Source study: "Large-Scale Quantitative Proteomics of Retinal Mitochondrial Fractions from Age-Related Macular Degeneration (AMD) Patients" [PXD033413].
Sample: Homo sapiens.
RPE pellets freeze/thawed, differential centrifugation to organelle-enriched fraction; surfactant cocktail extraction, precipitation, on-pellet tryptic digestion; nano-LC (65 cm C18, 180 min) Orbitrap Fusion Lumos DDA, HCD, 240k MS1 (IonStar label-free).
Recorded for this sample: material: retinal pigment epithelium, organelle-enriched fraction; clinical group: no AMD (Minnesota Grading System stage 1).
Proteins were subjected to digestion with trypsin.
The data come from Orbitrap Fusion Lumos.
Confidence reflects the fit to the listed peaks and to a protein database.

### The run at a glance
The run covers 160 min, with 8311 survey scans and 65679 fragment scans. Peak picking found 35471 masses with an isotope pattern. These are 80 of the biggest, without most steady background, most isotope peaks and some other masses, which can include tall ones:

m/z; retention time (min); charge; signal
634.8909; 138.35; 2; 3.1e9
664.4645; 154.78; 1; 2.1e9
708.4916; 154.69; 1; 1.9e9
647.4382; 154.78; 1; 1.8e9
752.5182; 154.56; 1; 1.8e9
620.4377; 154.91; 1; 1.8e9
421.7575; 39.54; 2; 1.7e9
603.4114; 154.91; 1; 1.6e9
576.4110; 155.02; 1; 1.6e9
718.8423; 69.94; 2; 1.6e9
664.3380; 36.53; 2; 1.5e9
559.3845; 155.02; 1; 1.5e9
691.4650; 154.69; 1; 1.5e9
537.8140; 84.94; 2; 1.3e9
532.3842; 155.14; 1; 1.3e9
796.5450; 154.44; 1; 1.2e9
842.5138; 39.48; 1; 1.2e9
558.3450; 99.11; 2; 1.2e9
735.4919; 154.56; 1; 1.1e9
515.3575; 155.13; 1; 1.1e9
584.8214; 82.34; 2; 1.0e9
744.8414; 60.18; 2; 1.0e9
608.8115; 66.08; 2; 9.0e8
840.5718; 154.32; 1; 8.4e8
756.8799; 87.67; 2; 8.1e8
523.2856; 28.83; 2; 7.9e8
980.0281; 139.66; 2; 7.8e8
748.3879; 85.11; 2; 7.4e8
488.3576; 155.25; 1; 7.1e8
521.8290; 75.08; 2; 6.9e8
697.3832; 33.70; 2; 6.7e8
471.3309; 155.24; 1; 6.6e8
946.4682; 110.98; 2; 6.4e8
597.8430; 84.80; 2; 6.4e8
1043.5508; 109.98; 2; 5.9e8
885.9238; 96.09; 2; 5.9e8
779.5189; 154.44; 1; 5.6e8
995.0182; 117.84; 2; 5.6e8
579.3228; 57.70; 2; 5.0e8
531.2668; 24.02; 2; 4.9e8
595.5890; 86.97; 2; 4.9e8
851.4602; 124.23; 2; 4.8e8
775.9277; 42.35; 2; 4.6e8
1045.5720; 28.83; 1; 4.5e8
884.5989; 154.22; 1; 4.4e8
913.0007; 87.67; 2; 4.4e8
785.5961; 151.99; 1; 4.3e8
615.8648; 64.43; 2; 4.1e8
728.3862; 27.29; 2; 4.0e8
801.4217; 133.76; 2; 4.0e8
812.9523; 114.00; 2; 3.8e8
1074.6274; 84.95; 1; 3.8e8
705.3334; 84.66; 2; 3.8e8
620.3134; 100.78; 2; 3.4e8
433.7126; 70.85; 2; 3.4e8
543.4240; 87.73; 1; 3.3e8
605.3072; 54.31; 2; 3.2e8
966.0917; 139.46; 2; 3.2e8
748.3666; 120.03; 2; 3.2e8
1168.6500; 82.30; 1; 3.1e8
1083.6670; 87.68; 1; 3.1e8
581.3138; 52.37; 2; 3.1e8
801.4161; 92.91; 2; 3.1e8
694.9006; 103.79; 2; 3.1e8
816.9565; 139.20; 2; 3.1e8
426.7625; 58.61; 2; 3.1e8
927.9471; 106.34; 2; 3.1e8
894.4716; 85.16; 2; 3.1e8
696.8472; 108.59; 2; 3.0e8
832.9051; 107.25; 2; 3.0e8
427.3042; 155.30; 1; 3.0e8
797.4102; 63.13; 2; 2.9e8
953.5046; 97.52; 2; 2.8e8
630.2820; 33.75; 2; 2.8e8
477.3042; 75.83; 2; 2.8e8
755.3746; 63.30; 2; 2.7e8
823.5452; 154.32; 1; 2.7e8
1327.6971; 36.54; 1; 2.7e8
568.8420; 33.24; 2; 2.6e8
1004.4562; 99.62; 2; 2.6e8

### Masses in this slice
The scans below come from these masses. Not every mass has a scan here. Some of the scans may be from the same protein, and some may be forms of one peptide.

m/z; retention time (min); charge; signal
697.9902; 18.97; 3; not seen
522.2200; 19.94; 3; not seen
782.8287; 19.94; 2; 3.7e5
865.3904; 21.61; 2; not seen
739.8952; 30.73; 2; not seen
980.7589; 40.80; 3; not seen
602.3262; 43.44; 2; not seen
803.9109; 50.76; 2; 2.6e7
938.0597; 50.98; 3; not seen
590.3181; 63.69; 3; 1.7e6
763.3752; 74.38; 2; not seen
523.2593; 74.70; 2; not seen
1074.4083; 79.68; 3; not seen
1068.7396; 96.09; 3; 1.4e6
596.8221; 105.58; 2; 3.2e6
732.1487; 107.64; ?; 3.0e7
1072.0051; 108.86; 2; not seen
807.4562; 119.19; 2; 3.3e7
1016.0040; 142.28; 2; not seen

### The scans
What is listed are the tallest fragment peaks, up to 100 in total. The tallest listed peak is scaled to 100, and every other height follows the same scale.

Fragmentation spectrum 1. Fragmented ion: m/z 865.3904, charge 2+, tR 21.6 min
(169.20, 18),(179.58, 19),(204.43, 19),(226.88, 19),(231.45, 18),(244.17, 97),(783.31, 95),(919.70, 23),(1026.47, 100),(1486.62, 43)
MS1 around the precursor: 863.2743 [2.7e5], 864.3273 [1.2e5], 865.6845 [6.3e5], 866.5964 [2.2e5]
Best match: ETSEEKPPAEGSEDPK - 60%; alternatively something else - 40%
Source protein: Testis-expressed protein 2 (TEX2, Q8IWB9), if the peptide is right
Labelled peaks:
- y2+, 244.17
- y10+, 1026.47
- b14+, 1486.62

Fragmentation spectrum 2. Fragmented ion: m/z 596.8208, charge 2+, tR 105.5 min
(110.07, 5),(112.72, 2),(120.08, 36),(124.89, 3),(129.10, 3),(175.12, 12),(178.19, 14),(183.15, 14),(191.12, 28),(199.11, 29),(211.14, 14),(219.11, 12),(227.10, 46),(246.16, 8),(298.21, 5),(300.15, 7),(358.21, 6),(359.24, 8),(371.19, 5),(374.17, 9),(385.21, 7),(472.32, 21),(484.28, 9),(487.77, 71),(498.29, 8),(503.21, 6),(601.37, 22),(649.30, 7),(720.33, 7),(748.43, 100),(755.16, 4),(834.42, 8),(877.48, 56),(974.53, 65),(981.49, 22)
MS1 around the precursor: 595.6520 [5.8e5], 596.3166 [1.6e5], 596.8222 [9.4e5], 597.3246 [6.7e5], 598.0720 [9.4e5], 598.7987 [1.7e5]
Best match: FAPEFELLAR - 99%
Source protein: DnaJ homolog subfamily C member 10 (DNAJC10, Q8IXB1)
Labelled peaks:
- y1+, 175.12
- y2+, 246.16
- y3+, 359.24
- y4+, 472.32
- y5+, 601.37
- y6+, 748.43
- y7+, 877.48
- y8+, 974.53
- y8++, 487.77
- b2+, 219.11
- a2+, 191.12
- internal PE-CO, 199.11
- internal PE, 227.10
- internal LLA, 298.21
- internal PEF, 374.17
- internal PEFE, 503.21
- imm F, 120.08

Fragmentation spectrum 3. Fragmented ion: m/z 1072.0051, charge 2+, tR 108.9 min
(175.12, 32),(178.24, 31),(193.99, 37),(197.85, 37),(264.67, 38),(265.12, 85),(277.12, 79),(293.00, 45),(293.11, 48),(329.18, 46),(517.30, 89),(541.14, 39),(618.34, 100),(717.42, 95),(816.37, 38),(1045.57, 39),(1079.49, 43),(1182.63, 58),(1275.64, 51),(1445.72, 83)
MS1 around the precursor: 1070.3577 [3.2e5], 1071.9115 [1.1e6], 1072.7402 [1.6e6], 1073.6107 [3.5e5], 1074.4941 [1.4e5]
Best match: EYFEEGLDDQSIVTGLEAK - 90%
Source protein: Testis-expressed protein 2 (TEX2, Q8IWB9)
Labelled peaks:
- y5+, 517.30
- y6+, 618.34
- y7+, 717.42
- y12+, 1275.64
- y14+, 1445.72
- b2+, 293.11
- y3-H2O+, 329.18
- a2+, 265.12
- internal FE, 277.12

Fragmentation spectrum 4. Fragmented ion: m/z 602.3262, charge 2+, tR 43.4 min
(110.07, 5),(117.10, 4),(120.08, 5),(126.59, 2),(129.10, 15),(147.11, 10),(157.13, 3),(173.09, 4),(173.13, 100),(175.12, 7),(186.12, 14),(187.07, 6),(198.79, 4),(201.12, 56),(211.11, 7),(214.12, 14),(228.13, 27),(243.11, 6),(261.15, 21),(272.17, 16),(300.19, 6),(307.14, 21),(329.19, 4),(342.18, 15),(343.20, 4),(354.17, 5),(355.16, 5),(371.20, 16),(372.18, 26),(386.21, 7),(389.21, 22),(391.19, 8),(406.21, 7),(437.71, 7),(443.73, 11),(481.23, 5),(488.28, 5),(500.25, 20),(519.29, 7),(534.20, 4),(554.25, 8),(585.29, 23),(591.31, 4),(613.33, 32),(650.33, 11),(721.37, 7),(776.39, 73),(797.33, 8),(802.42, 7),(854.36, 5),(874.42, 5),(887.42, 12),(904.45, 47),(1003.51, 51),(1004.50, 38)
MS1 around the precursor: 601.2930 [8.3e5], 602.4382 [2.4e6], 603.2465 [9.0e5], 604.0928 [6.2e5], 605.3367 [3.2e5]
Best match: TVVQYLNNPR - 99%
Source protein: Low-density lipoprotein receptor-related protein 2 (LRP2, P98164)
Labelled peaks:
- y1+, 175.12
- y2+, 272.17
- y3+, 386.21
- y4+, 500.25
- y5+, 613.33
- y6+, 776.39
- y7+, 904.45
- y8+, 1003.51
- b2+, 201.12
- b3+, 300.19
- b5+, 591.31
- y7-NH3+, 887.42
- a2+, 173.13
- internal VQ, 228.13
- internal LNN, 342.18
- internal VQY, 391.19

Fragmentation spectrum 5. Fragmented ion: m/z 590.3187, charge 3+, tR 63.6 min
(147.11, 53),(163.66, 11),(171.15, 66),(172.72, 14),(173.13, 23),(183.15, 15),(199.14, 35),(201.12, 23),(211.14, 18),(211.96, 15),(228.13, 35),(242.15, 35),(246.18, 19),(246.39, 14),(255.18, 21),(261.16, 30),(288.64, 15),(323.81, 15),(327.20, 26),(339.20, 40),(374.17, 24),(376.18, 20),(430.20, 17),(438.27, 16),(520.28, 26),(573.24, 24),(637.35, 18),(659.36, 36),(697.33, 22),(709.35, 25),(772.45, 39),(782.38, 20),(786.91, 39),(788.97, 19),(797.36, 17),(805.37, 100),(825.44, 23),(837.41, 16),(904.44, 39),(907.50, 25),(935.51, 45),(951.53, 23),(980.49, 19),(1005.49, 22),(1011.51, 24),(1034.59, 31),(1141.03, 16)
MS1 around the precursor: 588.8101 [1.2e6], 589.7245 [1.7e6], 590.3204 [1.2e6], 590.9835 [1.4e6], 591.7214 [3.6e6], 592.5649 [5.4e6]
Best match: VVQPIQVTVSENVDNK - 99%
Source protein: Low-density lipoprotein receptor-related protein 2 (LRP2, P98164)
Labelled peaks:
- y1+, 147.11
- y2+, 261.16
- y3+, 376.18
- y7+, 805.37
- y8+, 904.44
- y9+, 1005.49
- b2+, 199.14
- b3+, 327.20
- b10-NH3+, 1034.59
- a2+, 171.15
- internal QPI, 339.20
- internal VQPI, 438.27

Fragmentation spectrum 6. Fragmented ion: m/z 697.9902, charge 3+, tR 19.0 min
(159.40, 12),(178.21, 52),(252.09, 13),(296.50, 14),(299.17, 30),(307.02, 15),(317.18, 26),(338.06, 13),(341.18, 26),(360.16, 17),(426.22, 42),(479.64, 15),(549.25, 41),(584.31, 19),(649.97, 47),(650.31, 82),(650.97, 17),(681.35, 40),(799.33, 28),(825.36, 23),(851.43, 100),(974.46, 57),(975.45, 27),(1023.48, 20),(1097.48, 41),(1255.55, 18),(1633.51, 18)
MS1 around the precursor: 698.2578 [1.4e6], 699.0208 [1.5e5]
Best match: GSP(+15.99)GKP(+15.99)GPQGSSGDP(+15.99)GPP(+15.99)GPP(+15.99)GK - 30%; alternatively something else - 70%
Source protein: Collectin-12 (COLEC12, Q5KU26), if the peptide is right
Labelled peaks:
- y3+, 317.18
- y6+, 584.31
- y7+, 681.35
- y7++, 341.18
- y9+, 851.43
- y9++, 426.22
- y11+, 1023.48
- y18++, 825.36
- y21++, 974.46
- y21+++, 649.97
- y3-H2O+, 299.17
- y21+++ iso1, 650.31

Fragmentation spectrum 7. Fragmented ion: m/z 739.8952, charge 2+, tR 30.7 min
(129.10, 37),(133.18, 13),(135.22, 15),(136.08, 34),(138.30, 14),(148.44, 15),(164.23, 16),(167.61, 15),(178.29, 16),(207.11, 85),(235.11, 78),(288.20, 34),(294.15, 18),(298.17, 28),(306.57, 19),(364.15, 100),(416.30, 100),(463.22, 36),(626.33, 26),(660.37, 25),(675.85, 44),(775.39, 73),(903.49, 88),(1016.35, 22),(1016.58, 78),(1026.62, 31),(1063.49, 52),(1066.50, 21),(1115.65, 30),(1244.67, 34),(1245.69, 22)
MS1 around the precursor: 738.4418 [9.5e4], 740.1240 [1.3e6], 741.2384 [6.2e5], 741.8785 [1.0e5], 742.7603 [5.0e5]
Best match: AYEVLKDEDLRK - 99%
Source protein: DnaJ homolog subfamily C member 10 (DNAJC10, Q8IXB1)
Labelled peaks:
- y3+, 416.30
- y5+, 660.37
- y6+, 775.39
- y7+, 903.49
- y8+, 1016.58
- y9+, 1115.65
- b2+, 235.11
- b3+, 364.15
- b4+, 463.22
- b9+, 1063.49
- y1-H2O+, 129.10
- a2+, 207.11
- imm Y, 136.08

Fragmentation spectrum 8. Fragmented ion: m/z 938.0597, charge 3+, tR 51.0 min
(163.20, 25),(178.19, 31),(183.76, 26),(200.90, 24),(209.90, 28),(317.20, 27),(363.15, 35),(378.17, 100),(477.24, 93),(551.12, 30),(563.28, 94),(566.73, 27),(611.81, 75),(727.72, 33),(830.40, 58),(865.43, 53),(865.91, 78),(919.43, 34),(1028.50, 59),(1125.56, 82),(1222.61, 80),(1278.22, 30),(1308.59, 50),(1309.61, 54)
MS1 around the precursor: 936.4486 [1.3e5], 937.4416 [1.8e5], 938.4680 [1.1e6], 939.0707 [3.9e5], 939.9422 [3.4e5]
Best match: WENEEEEEEEEQPPPTPVSGEEGR - 60%; alternatively something else - 40%
Source protein: Voltage-gated hydrogen channel 1 (HVCN1, Q96D96), if the peptide is right
Labelled peaks:
- y8+, 830.40
- y10+, 1028.50
- y11+, 1125.56
- y11++, 563.28
- y12+, 1222.61
- y12++, 611.81

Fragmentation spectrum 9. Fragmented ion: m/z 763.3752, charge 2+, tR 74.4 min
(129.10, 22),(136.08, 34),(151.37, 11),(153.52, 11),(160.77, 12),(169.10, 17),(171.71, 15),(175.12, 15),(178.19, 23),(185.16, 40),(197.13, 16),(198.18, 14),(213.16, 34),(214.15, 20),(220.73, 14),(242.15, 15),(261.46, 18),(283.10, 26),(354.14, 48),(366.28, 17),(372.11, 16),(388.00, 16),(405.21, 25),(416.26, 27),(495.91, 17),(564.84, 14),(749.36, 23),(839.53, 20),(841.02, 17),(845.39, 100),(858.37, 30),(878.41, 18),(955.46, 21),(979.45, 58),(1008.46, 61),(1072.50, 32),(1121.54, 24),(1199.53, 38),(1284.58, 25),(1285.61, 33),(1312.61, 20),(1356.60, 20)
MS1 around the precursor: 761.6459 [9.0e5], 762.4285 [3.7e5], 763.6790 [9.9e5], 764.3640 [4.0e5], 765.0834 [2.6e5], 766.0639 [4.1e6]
Best match: QLYIYPGC(+57.02)DAGIR - 99%
Source protein: Neurobeachin (NBEA, Q8NFP9)
Labelled peaks:
- y1+, 175.12
- y4+, 416.26
- y8+, 845.39
- y9+, 1008.46
- y10+, 1121.54
- y11+, 1284.58
- b2+, 242.15
- b3+, 405.21
- a2+, 214.15
- imm Y, 136.08

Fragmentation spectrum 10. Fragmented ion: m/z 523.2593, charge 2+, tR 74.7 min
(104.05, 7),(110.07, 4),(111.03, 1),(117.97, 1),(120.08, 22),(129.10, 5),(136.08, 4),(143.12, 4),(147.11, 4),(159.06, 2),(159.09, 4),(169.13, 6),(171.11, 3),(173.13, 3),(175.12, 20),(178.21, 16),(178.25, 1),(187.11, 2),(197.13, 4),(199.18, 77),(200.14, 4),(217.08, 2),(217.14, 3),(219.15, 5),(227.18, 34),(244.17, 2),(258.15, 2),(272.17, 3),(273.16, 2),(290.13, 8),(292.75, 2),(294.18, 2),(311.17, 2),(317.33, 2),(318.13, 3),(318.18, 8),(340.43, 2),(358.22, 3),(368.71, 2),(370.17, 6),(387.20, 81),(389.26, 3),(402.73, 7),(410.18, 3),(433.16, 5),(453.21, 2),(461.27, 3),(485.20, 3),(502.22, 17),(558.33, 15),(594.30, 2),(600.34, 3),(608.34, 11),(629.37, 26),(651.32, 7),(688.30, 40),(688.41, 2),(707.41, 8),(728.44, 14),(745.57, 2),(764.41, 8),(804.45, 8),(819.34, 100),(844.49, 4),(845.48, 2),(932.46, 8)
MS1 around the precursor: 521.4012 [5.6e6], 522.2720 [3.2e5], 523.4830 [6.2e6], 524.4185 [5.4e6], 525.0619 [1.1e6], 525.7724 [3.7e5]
Best match: LIMWDPDR - 99%
Source protein: MAGUK p55 subfamily member 2 (MPP2, Q14168)
Labelled peaks:
- y1+, 175.12
- y3+, 387.20
- y4+, 502.22
- y5+, 688.30
- y6+, 819.34
- y6++, 410.18
- b2+, 227.18
- b3+, 358.22
- y3-NH3+, 370.17
- a2+, 199.18
- internal MW-CO, 290.13
- internal MW, 318.13
- internal MWD, 433.16
- imm M, 104.05
- imm W, 159.09
Probably co-isolated: GGQTHLGLPVFNTVK, charge 3, m/z 523.29; its peaks: y1+ 147.11, y4+ 461.27, b6+ 594.30, y5+ 608.34, b7+ 651.32, y6+ 707.41, b8+ 764.41, y7+ 804.45

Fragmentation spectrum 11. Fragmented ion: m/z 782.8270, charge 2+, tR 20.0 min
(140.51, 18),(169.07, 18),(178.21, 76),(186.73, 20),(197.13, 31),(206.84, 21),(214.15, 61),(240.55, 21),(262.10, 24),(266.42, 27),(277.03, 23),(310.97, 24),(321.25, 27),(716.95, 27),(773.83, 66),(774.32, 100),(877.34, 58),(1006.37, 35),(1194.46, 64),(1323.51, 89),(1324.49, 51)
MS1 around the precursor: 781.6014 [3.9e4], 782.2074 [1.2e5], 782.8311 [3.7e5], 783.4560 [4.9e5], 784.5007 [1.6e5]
Best match: QIESTETSC(+57.02)HGC(+57.02)R - 90%
Source protein: E3 ubiquitin-protein ligase RNF114 (RNF114, Q9Y508)
Labelled peaks:
- y7+, 877.34
- y8+, 1006.37
- y10+, 1194.46
- y11+, 1323.51
- a2+, 214.15
- parent-H2O++, 773.83
- parent-NH3++, 774.32

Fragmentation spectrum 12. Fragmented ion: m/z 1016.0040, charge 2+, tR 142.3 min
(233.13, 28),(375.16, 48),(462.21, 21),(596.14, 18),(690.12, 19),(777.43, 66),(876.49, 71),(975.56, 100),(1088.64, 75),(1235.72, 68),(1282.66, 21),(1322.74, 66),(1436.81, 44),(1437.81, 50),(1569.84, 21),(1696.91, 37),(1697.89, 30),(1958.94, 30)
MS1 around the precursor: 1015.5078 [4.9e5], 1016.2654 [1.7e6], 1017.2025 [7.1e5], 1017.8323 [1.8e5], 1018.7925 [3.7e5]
Best match: SC(+57.02)SPYNSFIVVSMLSAIR - 90%
Source protein: Low-density lipoprotein receptor-related protein 2 (LRP2, P98164)
Labelled peaks:
- y7+, 777.43
- y8+, 876.49
- y9+, 975.56
- y10+, 1088.64
- y11+, 1235.72
- y12+, 1322.74
- y13+, 1436.81
- y15+, 1696.91
- internal PYN, 375.16
- y13+ iso1, 1437.81

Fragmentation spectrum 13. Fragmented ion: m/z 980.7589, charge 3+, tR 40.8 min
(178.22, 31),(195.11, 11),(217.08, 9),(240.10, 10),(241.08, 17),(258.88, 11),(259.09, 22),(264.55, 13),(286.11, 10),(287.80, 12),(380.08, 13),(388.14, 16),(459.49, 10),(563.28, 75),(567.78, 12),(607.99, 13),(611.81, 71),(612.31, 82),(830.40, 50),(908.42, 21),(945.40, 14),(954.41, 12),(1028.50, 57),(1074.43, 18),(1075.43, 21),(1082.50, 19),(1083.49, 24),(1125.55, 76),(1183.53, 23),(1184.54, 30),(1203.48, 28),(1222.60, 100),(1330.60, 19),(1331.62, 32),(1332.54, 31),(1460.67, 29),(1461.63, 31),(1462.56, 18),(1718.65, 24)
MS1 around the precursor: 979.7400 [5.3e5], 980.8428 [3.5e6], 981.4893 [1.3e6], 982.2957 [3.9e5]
Best match: KWENEEEEEEEEQPPPTPVSGEEGR - 90%
Source protein: Voltage-gated hydrogen channel 1 (HVCN1, Q96D96)
Labelled peaks:
- y8+, 830.40
- y10+, 1028.50
- y11+, 1125.55
- y11++, 563.28
- y12+, 1222.60
- y12++, 611.81
- b7+, 945.40
- b8+, 1074.43
- b9+, 1203.48
- b13+, 1718.65
- internal EE-H2O, 241.08
- internal EE, 259.09
- internal EEE, 388.14
- y12++ iso1, 612.31

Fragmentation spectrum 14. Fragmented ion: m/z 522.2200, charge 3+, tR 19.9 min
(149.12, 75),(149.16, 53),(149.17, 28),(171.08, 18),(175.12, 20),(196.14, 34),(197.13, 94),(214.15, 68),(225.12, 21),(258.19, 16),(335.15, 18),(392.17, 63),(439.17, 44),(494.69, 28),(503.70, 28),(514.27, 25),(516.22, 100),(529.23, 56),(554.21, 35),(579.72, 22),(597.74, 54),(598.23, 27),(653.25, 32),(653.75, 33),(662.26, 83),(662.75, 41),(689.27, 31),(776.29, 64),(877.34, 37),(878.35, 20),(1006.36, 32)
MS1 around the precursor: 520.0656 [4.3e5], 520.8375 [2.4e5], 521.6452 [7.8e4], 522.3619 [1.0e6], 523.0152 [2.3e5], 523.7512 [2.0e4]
Best match: QIESTETSC(+57.02)HGC(+57.02)R - 99%
Source protein: E3 ubiquitin-protein ligase RNF114 (RNF114, Q9Y508)
Labelled peaks:
- y1+, 175.12
- y2+, 335.15
- y3+, 392.17
- y4+, 529.23
- y5+, 689.27
- y6+, 776.29
- y7+, 877.34
- y7++, 439.17
- y8+, 1006.36
- y8++, 503.70
- y9++, 554.21
- y10++, 597.74
- y11++, 662.26
- y8-H2O++, 494.69
- y11-H2O++, 653.25
- y11-NH3++, 653.75
- b2-NH3+, 225.12
- a2+, 214.15
- parent-H2O+++, 516.22

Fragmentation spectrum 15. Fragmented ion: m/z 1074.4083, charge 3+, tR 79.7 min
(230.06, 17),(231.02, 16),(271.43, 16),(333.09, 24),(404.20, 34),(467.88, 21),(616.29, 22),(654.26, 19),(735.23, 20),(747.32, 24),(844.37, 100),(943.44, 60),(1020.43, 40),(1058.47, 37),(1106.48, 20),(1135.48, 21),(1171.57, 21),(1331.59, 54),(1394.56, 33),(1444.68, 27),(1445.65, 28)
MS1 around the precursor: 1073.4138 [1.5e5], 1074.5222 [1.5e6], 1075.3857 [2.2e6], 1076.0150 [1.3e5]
Best match: C(+57.02)DGDDDC(+57.02)GDGSDEELHLC(+57.02)LDVPC(+57.02)NSPNR - 90%
Source protein: Low-density lipoprotein receptor-related protein 2 (LRP2, P98164)
Labelled peaks:
- y6+, 747.32
- y7+, 844.37
- y8+, 943.44
- y9+, 1058.47
- y10+, 1171.57
- y11+, 1331.59
- y12+, 1444.68
- y19++, 1106.48
- b3+, 333.09

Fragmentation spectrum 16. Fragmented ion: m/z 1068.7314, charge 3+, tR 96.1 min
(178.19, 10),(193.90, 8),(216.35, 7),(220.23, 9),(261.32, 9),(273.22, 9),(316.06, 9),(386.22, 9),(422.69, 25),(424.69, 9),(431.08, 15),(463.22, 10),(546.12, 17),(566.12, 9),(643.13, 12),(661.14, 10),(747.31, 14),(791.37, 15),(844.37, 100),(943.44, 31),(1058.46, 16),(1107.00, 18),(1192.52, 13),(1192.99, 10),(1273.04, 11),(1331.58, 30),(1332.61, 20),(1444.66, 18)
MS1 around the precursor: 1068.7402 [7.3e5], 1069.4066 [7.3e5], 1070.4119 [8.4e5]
Best match: C(+39.99)DGDDDC(+57.02)GDGSDEELHLC(+57.02)LDVPC(+57.02)NSPNR - 40%; alternatively something else - 60%
Source protein: Low-density lipoprotein receptor-related protein 2 (LRP2, P98164), if the peptide is right
Labelled peaks:
- y3+, 386.22
- y6+, 747.31
- y7+, 844.37
- y7++, 422.69
- y8+, 943.44
- y9+, 1058.46
- y11+, 1331.58
- y12+, 1444.66
- y13++, 791.37
- y21++, 1192.52
- b3+, 316.06
- b4+, 431.08
- b5+, 546.12
- b6+, 661.14
- y8-H2O++, 463.22
- b6-H2O+, 643.13

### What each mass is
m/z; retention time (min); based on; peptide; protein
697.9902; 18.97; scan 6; GSP(+15.99)GKP(+15.99)GPQGSSGDP(+15.99)GPP(+15.99)GPP(+15.99)GK (only a guess); COLEC12, if the peptide is right
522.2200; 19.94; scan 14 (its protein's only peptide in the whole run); QIESTETSC(+57.02)HGC(+57.02)R; RNF114 (rests on one peptide)
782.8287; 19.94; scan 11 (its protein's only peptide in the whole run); QIESTETSC(+57.02)HGC(+57.02)R; RNF114 (rests on one peptide)
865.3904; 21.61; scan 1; ETSEEKPPAEGSEDPK (uncertain); TEX2, if the peptide is right
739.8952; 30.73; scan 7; AYEVLKDEDLRK; DNAJC10
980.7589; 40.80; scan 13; KWENEEEEEEEEQPPPTPVSGEEGR; HVCN1
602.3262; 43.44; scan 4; TVVQYLNNPR; LRP2
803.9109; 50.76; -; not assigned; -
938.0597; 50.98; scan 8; WENEEEEEEEEQPPPTPVSGEEGR (uncertain); HVCN1, if the peptide is right
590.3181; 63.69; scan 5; VVQPIQVTVSENVDNK; LRP2
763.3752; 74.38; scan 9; QLYIYPGC(+57.02)DAGIR; NBEA
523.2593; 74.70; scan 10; LIMWDPDR; MPP2
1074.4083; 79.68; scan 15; C(+57.02)DGDDDC(+57.02)GDGSDEELHLC(+57.02)LDVPC(+57.02)NSPNR; LRP2
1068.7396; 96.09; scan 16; C(+39.99)DGDDDC(+57.02)GDGSDEELHLC(+57.02)LDVPC(+57.02)NSPNR (only a guess); LRP2, if the peptide is right
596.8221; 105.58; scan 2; FAPEFELLAR; DNAJC10
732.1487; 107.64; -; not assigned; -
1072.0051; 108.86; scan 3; EYFEEGLDDQSIVTGLEAK; TEX2
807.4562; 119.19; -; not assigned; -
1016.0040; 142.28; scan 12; SC(+57.02)SPYNSFIVVSMLSAIR; LRP2

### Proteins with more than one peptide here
- Scans 2 and 7: 2 peptides of DnaJ homolog subfamily C member 10 (DNAJC10, Q8IXB1). These scans cover residues 83-94 and 706-715 of its 793 residues.
- Scans 4, 5, 12 and 15: 4 peptides of Low-density lipoprotein receptor-related protein 2 (LRP2, P98164). These scans cover residues 820-829, 2057-2074, 3861-3888 and 4535-4550 of its 4655 residues. Scan 16 may belong here too.